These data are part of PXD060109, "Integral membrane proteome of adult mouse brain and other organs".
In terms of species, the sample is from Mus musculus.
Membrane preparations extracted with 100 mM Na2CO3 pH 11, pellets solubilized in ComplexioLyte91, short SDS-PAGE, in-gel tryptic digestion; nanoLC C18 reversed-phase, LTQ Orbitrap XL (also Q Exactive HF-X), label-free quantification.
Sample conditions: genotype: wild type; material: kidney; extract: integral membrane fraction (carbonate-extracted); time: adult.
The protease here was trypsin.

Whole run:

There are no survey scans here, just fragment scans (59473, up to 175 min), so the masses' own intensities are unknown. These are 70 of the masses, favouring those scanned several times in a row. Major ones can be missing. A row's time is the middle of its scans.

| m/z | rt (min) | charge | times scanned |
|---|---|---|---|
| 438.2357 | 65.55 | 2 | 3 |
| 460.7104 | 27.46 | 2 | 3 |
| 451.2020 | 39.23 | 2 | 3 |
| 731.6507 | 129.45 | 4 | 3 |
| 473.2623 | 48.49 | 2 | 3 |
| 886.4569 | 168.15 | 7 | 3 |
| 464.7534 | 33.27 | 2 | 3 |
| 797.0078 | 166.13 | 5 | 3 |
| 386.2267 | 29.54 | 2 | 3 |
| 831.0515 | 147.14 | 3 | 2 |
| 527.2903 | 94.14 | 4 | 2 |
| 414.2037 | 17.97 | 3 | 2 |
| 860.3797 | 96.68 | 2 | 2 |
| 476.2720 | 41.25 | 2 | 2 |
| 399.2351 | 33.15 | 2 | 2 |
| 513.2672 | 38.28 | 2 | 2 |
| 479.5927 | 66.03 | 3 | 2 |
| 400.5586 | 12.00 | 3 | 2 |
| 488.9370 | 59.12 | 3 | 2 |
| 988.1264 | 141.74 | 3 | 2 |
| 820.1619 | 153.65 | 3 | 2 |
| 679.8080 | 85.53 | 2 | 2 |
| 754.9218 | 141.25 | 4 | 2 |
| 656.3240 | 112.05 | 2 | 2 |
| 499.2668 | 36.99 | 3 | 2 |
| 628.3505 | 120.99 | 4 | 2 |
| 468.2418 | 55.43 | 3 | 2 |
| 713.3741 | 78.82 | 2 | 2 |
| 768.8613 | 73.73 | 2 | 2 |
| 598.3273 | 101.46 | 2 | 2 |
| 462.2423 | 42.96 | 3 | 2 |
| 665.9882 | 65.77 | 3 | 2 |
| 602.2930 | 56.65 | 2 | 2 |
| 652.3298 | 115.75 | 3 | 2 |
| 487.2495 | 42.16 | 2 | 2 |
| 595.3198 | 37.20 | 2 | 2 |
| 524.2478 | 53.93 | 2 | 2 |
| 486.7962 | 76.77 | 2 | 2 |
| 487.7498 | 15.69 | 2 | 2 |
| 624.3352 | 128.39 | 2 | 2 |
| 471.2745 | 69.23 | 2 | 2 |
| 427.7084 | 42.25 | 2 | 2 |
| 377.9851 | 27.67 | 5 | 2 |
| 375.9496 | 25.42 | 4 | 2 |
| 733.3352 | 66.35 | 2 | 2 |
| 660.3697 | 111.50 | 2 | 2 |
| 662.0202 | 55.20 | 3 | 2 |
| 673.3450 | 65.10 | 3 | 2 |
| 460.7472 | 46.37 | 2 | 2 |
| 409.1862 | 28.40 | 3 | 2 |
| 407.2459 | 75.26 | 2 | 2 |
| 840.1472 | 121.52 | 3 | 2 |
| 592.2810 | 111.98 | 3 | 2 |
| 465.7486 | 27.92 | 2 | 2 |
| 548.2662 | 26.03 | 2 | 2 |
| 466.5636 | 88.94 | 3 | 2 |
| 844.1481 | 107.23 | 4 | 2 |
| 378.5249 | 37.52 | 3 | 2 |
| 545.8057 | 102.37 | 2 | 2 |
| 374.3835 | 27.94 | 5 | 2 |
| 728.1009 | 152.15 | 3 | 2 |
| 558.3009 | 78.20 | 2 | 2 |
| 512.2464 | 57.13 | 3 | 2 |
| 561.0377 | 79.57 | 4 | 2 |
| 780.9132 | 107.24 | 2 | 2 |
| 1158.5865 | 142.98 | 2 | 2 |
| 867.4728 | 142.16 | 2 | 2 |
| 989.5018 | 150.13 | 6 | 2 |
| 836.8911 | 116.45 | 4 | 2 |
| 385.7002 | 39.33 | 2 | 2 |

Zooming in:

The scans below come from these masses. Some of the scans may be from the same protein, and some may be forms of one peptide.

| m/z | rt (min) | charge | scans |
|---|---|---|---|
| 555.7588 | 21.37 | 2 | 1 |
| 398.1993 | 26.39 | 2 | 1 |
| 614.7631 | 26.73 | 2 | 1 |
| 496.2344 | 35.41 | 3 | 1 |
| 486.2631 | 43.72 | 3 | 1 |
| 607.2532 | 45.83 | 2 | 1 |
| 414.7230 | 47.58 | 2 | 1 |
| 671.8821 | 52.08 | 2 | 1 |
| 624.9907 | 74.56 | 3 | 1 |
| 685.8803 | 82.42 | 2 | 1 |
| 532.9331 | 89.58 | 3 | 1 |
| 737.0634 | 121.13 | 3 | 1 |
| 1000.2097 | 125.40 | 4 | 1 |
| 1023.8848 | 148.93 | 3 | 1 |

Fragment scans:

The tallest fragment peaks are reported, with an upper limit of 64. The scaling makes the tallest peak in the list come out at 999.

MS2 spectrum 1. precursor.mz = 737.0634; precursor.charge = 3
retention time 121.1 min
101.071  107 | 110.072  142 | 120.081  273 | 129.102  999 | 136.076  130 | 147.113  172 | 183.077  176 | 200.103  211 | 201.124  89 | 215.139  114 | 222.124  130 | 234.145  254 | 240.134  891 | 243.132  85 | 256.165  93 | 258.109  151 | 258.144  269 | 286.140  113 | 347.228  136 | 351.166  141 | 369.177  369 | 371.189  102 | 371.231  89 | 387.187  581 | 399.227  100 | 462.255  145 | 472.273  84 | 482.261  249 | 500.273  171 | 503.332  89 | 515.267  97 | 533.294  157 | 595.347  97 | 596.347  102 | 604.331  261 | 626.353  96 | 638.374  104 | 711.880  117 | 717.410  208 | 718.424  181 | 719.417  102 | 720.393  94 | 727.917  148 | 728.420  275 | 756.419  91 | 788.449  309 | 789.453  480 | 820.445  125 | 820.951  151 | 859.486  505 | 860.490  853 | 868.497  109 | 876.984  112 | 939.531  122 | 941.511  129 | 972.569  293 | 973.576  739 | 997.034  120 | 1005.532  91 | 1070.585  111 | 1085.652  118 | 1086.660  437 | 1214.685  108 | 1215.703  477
Hits: {"AQQEITVQQLMAHLDSIRK": 0.90}
Fragment matches: y1 +K at 147.11; y4 +SIR at 503.33; y7 +HLD at 868.50; y8 +A at 939.53; y9 +M at 1070.59; y12^2+ +QQL at 720.39; y14^2+ +TV at 820.45; y15^2+ +I at 876.98; y16^2+ +E at 941.51; y17^2+ +Q at 1005.53; b2 +AQ at 200.10; y1-H2O at 129.10; y12-NH3^2+ at 711.88; y17-NH3^2+ at 997.03; b2-NH3 at 183.08; Imm-Q at 101.07; Imm-H at 110.07; y14^2+ iso1 at 820.95
Probably mixed in: EKEILAAIAADLSK (2+), giving y2 at 234.15; b2 at 258.14; y3 at 347.23; b3 at 387.19; y4 at 462.26; b4 at 500.27; y5 at 533.29; y6 at 604.33; y7 at 717.41; y8 at 788.45; y9 at 859.49; y10 at 972.57; y11 at 1085.65

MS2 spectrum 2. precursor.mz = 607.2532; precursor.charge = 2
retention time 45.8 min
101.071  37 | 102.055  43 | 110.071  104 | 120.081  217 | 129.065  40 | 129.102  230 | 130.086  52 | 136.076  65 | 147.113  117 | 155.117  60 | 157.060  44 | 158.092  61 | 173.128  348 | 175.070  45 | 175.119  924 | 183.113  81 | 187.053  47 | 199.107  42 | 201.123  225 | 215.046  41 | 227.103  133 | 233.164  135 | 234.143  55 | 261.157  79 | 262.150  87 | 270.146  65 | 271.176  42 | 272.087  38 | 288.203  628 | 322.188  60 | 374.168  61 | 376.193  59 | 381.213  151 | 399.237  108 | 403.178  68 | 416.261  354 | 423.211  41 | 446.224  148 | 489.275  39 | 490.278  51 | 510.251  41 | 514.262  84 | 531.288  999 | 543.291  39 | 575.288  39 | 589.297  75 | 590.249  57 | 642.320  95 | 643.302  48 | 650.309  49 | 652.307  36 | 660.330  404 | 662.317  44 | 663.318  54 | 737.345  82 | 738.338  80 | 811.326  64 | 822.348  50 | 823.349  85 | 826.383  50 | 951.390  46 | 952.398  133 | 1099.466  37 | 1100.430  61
Hits: {"LSSDC[+47.9847]EDQIR": 0.90}
Fragment matches: y1 +R at 175.12; y2 +I at 288.20; y3 +Q at 416.26; y4 +D at 531.29; y5 +E at 660.33; y6 +C[+47.9847] at 811.33; b2 +LS at 201.12; b4 +SD at 403.18; y1-NH3 at 158.09; y2-NH3 at 271.18; y3-NH3 at 399.24; y4-NH3 at 514.26; y5-H2O at 642.32; y5-NH3 at 643.30; b2-H2O at 183.11; b3-H2O at 270.15; a2 at 173.13; int. SS-H2O at 157.06; int. SS at 175.07; Imm-Q at 101.07; Imm-E at 102.06

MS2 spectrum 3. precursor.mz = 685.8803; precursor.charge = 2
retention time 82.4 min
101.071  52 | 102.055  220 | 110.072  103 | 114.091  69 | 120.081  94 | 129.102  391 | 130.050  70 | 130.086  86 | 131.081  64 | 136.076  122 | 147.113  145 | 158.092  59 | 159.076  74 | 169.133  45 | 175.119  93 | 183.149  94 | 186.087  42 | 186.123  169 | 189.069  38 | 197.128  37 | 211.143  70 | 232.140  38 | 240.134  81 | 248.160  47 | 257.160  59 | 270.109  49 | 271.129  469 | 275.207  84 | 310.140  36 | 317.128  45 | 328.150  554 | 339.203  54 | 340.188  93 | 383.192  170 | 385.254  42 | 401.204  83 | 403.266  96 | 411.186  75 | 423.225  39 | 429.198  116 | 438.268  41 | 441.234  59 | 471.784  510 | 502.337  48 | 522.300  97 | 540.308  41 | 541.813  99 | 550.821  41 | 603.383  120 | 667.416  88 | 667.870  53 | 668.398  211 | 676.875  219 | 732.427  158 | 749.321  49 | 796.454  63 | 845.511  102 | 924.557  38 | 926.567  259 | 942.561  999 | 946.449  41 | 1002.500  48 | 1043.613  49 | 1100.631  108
Hits: {"[+27.9949]-IEGTPLETVQKK": 0.90}
Fragment matches: y1 +K at 147.11; y2 +K at 275.21; y3 +Q at 403.27; y4 +V at 502.34; y5 +T at 603.38; y6 +E at 732.43; y7 +L at 845.51; y8 +P at 942.56; y8^2+ at 471.78; y9 +T at 1043.61; y10 +G at 1100.63; y10^2+ at 550.82; b2 +[+27.9949]-IE at 271.13; b3 +G at 328.15; b4 +T at 429.20; y1-H2O at 129.10; y1-NH3 at 130.09; y3-H2O at 385.25; y8-H2O at 924.56; y10-H2O^2+ at 541.81; b3-H2O at 310.14; b4-H2O at 411.19; a1 at 114.09; a4 at 401.20; precursor-H2O^2+ at 676.88; int. GT-CO at 131.08; int. GT at 159.08; int. PL-CO at 183.15; int. PL at 211.14; int. QK at 257.16; int. PLE at 340.19; int. TPLE at 441.23; Imm-Q at 101.07; Imm-E at 102.06

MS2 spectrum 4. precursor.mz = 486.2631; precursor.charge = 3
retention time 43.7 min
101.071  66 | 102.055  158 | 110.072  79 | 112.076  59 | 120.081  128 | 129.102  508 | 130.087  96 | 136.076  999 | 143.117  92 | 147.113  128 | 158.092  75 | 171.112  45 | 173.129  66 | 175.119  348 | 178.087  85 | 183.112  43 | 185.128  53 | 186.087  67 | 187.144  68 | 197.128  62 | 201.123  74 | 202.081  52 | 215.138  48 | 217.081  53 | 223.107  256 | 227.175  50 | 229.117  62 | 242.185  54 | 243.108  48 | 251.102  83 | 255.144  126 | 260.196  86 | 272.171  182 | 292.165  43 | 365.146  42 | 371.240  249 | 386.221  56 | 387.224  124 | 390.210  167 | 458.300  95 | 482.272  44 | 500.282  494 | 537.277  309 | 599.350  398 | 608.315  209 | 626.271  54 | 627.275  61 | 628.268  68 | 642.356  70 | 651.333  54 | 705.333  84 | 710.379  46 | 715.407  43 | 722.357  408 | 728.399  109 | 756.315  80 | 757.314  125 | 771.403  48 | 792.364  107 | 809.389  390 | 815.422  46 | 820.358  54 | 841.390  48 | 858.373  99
Hits: {"LKGTQNSEVEVPR": 0.99}
Fragment matches: y1 +R at 175.12; y2 +P at 272.17; y3 +V at 371.24; y4 +E at 500.28; y5 +V at 599.35; y6 +E at 728.40; y7 +S at 815.42; b2 +LK at 242.19; b6 at 642.36; y1-NH3 at 158.09; y2-NH3 at 255.14; y4-H2O at 482.27; y6-H2O at 710.38; Imm-Q at 101.07; Imm-E at 102.06
Probably mixed in: YSNAFTNR (2+), giving b2 at 251.10; b3 at 365.15; y3 at 390.21; y4 at 537.28; y5 at 608.32; y6 at 722.36; y7 at 809.39

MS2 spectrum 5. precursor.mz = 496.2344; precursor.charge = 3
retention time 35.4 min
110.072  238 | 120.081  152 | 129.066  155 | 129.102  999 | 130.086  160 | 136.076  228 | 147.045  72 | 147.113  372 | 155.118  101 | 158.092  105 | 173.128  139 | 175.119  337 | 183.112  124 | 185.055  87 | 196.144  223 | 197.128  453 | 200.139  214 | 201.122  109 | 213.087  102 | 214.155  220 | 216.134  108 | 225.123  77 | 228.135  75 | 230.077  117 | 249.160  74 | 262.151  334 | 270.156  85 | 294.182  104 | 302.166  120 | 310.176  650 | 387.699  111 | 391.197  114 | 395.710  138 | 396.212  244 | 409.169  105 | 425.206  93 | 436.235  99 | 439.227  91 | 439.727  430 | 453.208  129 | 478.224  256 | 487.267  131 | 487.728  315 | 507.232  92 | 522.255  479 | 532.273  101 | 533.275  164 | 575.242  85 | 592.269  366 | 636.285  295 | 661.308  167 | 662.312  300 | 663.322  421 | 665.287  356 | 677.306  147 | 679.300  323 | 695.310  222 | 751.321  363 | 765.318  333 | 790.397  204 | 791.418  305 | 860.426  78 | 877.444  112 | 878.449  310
Hits: {"NALHDGSLSNSESR": 0.99}
Fragment matches: y1 +R at 175.12; y2 +S at 262.15; y3 +E at 391.20; y4 +S at 478.22; y5 +N at 592.27; y6 +S at 679.30; b4 at 436.24; b7 +DGS at 695.31; y5-NH3 at 575.24; b7-H2O at 677.31; a2 at 158.09; Imm-H at 110.07

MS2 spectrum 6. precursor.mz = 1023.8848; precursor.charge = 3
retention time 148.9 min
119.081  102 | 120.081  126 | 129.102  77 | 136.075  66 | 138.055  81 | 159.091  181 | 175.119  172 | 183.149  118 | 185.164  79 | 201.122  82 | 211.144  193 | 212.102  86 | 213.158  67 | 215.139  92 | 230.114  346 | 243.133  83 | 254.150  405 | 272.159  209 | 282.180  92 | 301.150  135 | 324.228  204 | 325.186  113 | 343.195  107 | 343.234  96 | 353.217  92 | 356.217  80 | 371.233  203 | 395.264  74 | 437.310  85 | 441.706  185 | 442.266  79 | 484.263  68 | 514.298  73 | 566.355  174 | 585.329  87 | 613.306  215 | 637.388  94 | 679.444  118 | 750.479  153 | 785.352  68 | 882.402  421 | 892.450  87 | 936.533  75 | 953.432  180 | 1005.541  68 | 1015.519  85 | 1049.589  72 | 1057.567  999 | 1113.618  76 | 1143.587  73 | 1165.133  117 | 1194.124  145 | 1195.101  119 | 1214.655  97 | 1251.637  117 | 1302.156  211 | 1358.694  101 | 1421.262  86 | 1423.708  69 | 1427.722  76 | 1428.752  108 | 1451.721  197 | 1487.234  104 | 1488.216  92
Hits: {"TQAQTIVSVLSTLSNVSLDTIYKEMVTK": 0.60}
Fragment matches: y12 at 1427.72; b2 +TQ at 230.11; b3 +A at 301.15; y1-H2O at 129.10; b2-H2O at 212.10; Imm-Y at 136.08
Probably mixed in: ASLVAPLLLELAGEITDTGDPIVRPLWWIAPGDETAHR (4+), giving y1 at 175.12; b3 at 272.16; b5 at 442.27; y4 at 484.26; y5 at 613.31; y7 at 785.35; y8 at 882.40

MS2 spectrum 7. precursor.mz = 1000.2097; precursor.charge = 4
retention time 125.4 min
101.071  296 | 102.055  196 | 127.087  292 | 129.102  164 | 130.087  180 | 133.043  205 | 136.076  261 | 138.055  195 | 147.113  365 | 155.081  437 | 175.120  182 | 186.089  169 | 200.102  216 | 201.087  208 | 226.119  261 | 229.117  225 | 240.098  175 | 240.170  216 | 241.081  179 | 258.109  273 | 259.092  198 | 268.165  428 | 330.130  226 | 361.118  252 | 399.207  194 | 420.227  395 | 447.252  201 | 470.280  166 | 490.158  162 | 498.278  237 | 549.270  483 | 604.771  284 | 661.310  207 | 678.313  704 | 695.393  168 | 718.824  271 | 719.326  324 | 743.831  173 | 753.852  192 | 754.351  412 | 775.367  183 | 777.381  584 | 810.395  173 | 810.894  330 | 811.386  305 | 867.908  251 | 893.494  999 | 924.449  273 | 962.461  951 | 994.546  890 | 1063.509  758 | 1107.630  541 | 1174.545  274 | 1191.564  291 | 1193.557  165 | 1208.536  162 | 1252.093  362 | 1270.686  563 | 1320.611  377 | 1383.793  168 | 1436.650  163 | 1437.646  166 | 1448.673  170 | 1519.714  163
Hits: {"LDPQLQLHC[+57.0215]SDEIANLC[+57.0215]AEEAAAQEQTGQVEEC[+57.0215]LK": 0.99}
Fragment matches: y1 +K at 147.11; y3 +C[+57.0215]L at 420.23; y4 +E at 549.27; y5 +E at 678.31; y6 +V at 777.38; y8 +GQ at 962.46; y9 +T at 1063.51; y10 +Q at 1191.56; y11 +E at 1320.61; y12 +Q at 1448.67; y13 +A at 1519.71; b2 +LD at 229.12; b12 at 1436.65; b12^2+ at 718.82; b13^2+ +I at 775.37; b14^2+ +A at 810.89; b15^2+ +N at 867.91; b16^2+ +L at 924.45; y1-H2O at 129.10; y1-NH3 at 130.09; int. AEE at 330.13; int. C[+57.0215]AE at 361.12; int. C[+57.0215]AEE at 490.16; Imm-Q at 101.07; Imm-E at 102.06; Imm-C(cam) at 133.04; b12^2+ iso1 at 719.33; b12 iso1 at 1437.65
Probably mixed in: GPIMVNSNYYAM[+15.9949]EMLYITPTHIQAAR (3+), giving b2 at 155.08; y1 at 175.12; b3 at 268.17; b4 at 399.21; b5 at 498.28; y6 at 695.39; y8 at 893.49; y9 at 994.55; y10 at 1107.63; y11 at 1270.69

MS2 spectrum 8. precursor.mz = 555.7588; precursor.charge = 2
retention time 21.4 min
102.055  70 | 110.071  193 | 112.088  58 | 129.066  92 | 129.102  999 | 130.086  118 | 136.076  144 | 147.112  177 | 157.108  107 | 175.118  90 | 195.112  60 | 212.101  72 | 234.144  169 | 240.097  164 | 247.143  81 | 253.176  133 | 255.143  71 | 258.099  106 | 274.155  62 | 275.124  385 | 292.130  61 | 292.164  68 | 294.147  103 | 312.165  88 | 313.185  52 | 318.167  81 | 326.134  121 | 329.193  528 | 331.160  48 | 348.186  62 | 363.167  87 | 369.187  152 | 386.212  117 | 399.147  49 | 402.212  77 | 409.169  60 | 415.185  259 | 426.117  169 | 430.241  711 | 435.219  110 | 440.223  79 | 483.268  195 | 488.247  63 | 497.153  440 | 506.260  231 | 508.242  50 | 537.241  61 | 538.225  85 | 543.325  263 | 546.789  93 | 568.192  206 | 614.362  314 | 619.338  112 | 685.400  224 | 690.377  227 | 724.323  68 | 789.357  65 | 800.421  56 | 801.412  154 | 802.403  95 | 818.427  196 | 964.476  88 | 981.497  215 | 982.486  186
Hits: {"HHC[+47.9847]AAITPGR": 0.90}
Fragment matches: y1 +R at 175.12; y3 +PG at 329.19; y4 +T at 430.24; y5 +I at 543.33; y6 +A at 614.36; y7 +A at 685.40; b2 +HH at 275.12; b3 +C[+47.9847] at 426.12; b4 +A at 497.15; b5 +A at 568.19; y1-H2O at 157.11; y3-NH3 at 312.17; Imm-H at 110.07; Imm-R-NH3 at 112.09

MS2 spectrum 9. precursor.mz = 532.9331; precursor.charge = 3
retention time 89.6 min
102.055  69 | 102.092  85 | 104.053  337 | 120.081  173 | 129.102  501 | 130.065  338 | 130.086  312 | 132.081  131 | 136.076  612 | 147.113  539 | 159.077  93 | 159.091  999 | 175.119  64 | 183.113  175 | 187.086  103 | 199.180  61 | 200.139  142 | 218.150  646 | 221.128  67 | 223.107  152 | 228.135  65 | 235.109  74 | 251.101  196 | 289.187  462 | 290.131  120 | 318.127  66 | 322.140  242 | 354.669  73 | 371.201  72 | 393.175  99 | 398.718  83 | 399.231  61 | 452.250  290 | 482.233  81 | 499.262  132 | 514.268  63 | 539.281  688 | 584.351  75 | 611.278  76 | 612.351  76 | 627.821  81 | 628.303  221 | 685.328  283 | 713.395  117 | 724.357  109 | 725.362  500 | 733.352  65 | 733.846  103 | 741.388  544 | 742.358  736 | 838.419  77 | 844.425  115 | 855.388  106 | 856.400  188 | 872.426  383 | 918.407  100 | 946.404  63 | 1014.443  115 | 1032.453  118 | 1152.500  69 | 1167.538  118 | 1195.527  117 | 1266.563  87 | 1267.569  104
Hits: {"LNDRIEMWSYAAK": 0.99}
Fragment matches: y1 +K at 147.11; y2 +A at 218.15; y3 +A at 289.19; y4 +Y at 452.25; y5 +S at 539.28; y6 +W at 725.36; y7 +M at 856.40; y10^2+ +RIE at 627.82; y11^2+ +D at 685.33; y12^2+ +N at 742.36; b2 +LN at 228.14; b4 +DR at 499.26; b5 +I at 612.35; b6 +E at 741.39; b6^2+ at 371.20; b7 +M at 872.43; y1-H2O at 129.10; y1-NH3 at 130.09; y6-NH3^2+ at 354.67; y12-H2O^2+ at 733.35; y12-NH3^2+ at 733.85; b4-NH3 at 482.23; b6-NH3 at 724.36; a2 at 200.14; a5 at 584.35; a6 at 713.40; int. SY-CO at 223.11; int. YA at 235.11; int. SY at 251.10; int. MW-CO at 290.13; int. MW at 318.13; int. SYA at 322.14; int. SYAA at 393.18; Imm-E at 102.06; Imm-M at 104.05; Imm-Y at 136.08; Imm-W at 159.09

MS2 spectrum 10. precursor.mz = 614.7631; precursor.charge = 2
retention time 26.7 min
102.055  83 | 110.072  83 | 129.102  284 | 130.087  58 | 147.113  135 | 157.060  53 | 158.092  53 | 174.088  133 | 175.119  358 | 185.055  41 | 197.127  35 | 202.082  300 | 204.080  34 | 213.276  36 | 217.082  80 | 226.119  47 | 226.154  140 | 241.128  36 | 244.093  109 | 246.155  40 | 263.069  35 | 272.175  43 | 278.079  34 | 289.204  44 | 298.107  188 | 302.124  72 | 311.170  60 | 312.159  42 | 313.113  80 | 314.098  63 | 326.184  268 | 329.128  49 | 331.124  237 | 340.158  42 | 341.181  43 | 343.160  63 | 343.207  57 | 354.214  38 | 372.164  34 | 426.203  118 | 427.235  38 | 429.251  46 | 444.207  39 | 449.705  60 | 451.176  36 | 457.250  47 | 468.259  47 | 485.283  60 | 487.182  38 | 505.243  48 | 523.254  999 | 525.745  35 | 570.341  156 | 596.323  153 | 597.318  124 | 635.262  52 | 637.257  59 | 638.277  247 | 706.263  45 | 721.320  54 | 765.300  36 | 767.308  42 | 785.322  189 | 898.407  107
Hits: {"NSELM[+15.9949]DPKC[+47.9847]K": 0.90}
Fragment matches: y1 +K at 147.11; y2 +C[+47.9847] at 298.11; y3 +K at 426.20; y4 +P at 523.25; y5 +D at 638.28; y6 +M[+15.9949] at 785.32; y7 +L at 898.41; y7^2+ at 449.71; b2 +NS at 202.08; b3 +E at 331.12; b4 +L at 444.21; b6 +M[+15.9949]D at 706.26; y1-H2O at 129.10; y1-NH3 at 130.09; y4-H2O at 505.24; y6-CH4SO at 721.32; y6-H2O at 767.31; b2-NH3 at 185.06; b3-H2O at 313.11; b3-NH3 at 314.10; a2 at 174.09; int. SE at 217.08; int. PK at 226.15; int. M[+15.9949]D at 263.07; int. DPK at 341.18; Imm-E at 102.06

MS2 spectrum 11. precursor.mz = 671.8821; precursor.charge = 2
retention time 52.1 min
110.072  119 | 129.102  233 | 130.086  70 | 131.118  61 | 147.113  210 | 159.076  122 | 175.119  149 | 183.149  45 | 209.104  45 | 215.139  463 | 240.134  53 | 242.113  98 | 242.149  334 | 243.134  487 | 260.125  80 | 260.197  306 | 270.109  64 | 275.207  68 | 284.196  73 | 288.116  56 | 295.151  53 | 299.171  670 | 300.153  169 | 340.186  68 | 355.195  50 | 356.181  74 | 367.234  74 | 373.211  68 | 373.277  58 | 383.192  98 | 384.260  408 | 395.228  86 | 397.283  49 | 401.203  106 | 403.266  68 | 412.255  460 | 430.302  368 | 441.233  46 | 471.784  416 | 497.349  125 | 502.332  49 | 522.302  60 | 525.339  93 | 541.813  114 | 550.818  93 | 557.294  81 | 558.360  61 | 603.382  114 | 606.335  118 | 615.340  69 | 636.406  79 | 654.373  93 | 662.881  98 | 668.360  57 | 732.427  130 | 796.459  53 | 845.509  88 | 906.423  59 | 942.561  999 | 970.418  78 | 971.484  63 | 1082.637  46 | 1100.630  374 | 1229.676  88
Compared with scan 3, this peptide measures about 28.00 Da lighter. Recurring here: that scan's y4, y5, y6, y7, y8, y8^2+, y10 and y10^2+. Shifted by that mass: scan 3's b2 to 243.13, b3 to 300.15, b4 to 401.20.
Hits: {"IEGTPLETVQKK": 0.99}
Fragment matches: y1 +K at 147.11; y2 +K at 275.21; y3 +Q at 403.27; y4 +V at 502.33; y5 +T at 603.38; y6 +E at 732.43; y7 +L at 845.51; y8 +P at 942.56; y8^2+ at 471.78; y10 +GT at 1100.63; y10^2+ at 550.82; y11 +E at 1229.68; y11^2+ at 615.34; b2 +IE at 243.13; b3 +G at 300.15; b4 +T at 401.20; y1-H2O at 129.10; y1-NH3 at 130.09; y10-H2O^2+ at 541.81; y11-H2O^2+ at 606.34; b4-H2O at 383.19; a2 at 215.14; a4 at 373.21; precursor-H2O^2+ at 662.88; int. GT at 159.08; int. EGT-H2O at 270.11; int. EGT at 288.12; int. PLE at 340.19; int. TPLE at 441.23; int. PLETVQ at 668.36

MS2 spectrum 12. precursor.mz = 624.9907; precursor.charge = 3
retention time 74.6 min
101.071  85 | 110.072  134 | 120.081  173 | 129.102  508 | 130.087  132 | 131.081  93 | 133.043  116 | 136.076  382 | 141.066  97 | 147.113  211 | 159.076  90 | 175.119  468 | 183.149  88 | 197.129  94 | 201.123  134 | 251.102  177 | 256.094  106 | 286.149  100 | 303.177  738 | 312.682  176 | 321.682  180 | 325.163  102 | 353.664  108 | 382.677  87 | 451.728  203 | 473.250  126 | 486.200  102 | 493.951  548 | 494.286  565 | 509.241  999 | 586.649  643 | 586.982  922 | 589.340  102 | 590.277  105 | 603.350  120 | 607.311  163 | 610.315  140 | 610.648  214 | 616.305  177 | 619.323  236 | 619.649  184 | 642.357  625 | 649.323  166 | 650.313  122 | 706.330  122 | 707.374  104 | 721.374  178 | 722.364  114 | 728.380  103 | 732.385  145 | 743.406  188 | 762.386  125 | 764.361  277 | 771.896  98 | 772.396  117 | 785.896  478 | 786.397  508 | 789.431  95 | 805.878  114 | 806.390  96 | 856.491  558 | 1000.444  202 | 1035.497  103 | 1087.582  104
Hits: {"DYDRRPVDITPLEQR": 0.99}
Fragment matches: y1 +R at 175.12; y2 +Q at 303.18; y5 +PLE at 642.36; y5^2+ at 321.68; y6 +T at 743.41; y7 +I at 856.49; y12^3+ at 493.95; y14^3+ +YD at 586.65; b5 at 706.33; b5^2+ at 353.66; b7^2+ +PV at 451.73; b8^2+ +D at 509.24; b10^2+ +IT at 616.31; b12^2+ +PL at 721.37; b13^2+ +E at 785.90; y2-NH3 at 286.15; y13-NH3^2+ at 789.43; b8-NH3 at 1000.44; a2 at 251.10; int. PV at 197.13; Imm-Q at 101.07; Imm-Y at 136.08; y12^3+ iso1 at 494.29; y14^3+ iso1 at 586.98; b13^2+ iso1 at 786.40

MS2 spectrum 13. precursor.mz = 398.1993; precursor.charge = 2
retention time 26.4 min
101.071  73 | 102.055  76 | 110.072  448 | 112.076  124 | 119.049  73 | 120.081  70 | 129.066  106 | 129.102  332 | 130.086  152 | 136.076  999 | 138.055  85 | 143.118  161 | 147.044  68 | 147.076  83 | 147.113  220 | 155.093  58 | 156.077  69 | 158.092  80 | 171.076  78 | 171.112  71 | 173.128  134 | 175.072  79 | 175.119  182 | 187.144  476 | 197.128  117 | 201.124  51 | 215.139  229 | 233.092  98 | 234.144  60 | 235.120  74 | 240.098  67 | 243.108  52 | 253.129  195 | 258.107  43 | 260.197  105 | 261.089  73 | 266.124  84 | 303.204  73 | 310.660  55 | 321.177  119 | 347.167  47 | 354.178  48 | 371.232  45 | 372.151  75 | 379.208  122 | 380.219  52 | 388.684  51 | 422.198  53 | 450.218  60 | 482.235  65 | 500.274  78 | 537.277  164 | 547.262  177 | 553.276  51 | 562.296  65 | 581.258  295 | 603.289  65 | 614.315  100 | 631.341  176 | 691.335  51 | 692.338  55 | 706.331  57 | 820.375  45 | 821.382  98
Hits: {"TLMESSK": 0.99}
Fragment matches: y1 +K at 147.11; y2 +S at 234.14; y3 +S at 321.18; y4 +E at 450.22; y5 +M at 581.26; b2 +TL at 215.14; y1-H2O at 129.10; y1-NH3 at 130.09; b2-H2O at 197.13; a2 at 187.14; Imm-E at 102.06
Probably mixed in: VASLEESKGDR (3+), giving b2 at 171.11; y1 at 175.12; y3 at 347.17; b5 at 500.27; y5 at 562.30; y6 at 691.34; y7 at 820.38

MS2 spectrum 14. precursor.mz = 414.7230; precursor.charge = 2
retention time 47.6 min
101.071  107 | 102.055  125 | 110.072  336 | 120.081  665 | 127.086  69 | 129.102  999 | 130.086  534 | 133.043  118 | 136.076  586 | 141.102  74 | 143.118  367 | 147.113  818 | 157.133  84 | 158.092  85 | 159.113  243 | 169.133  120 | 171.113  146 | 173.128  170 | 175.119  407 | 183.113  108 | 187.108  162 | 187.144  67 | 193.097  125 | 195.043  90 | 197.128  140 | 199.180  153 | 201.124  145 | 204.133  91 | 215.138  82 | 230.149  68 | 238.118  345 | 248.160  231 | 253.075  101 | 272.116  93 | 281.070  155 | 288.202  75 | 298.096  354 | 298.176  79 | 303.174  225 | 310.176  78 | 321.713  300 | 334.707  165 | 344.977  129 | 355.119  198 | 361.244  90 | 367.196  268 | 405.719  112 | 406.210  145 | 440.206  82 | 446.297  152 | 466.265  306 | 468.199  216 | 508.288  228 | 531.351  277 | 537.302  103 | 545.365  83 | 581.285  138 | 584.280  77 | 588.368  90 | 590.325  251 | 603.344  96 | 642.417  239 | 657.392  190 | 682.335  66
Hits: {"C[+57.0215]HGILTK": 0.99}
Fragment matches: y1 +K at 147.11; y2 +T at 248.16; y3 +L at 361.24; y5 +GI at 531.35; y6^2+ +H at 334.71; b2 +C[+57.0215]H at 298.10; b3 +G at 355.12; b4 +I at 468.20; b5 +L at 581.29; b6 +T at 682.34; y1-H2O at 129.10; y1-NH3 at 130.09; y2-H2O at 230.15; a1 at 133.04; a4 at 440.21; precursor-H2O^2+ at 405.72; precursor-NH3^2+ at 406.21; Imm-H at 110.07

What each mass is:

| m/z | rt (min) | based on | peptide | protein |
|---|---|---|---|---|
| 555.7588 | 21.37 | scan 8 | HHC[+47.9847]AAITPGR | Glg1 |
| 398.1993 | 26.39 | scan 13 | TLMESSK | Ccdc90b |
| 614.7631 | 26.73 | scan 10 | NSELM[+15.9949]DPKC[+47.9847]K | Glg1 |
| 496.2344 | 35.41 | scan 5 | NALHDGSLSNSESR | Pgcka1 |
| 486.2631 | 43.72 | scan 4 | LKGTQNSEVEVPR | Pgcka1 |
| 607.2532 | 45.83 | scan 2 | LSSDC[+47.9847]EDQIR | Glg1 |
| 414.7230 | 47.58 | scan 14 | C[+57.0215]HGILTK | Glg1 |
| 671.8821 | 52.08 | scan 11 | IEGTPLETVQKK | Ndufb3 |
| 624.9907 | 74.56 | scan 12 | DYDRRPVDITPLEQR | Ccdc90b |
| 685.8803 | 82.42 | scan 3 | [+27.9949]-IEGTPLETVQKK | Ndufb3 |
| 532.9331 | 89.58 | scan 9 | LNDRIEMWSYAAK | Glg1 |
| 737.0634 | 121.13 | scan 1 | AQQEITVQQLMAHLDSIRK | Ccdc90b |
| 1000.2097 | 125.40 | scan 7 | LDPQLQLHC[+57.0215]SDEIANLC[+57.0215]AEEAAAQEQTGQVEEC[+57.0215]LK | Glg1 |
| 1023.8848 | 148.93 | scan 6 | TQAQTIVSVLSTLSNVSLDTIYKEMVTK (uncertain) | Ccdc90b, if the peptide is right |

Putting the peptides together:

- Scans 1, 12 and 13: 3 peptides of Coiled-coil domain-containing protein 90B, mitochondrial (Ccdc90b, Q8C3X2). These scans cover residues 43-57, 106-124 and 222-228 of its 256 residues. Scan 6 may belong here too.
- Scans 2, 7, 8, 9, 10 and 14: 6 peptides of Golgi apparatus protein 1 (Glg1, Q61543). These scans cover residues 905-914, 946-952, 976-985, 997-1031, 1073-1082 and 1108-1120 of its 1175 residues.
- Scans 4 and 5: 2 peptides of PDCD10 and GCKIII kinases-associated protein 1 (Pgcka1, Q99K99). These scans cover residues 41-67 of its 313 residues.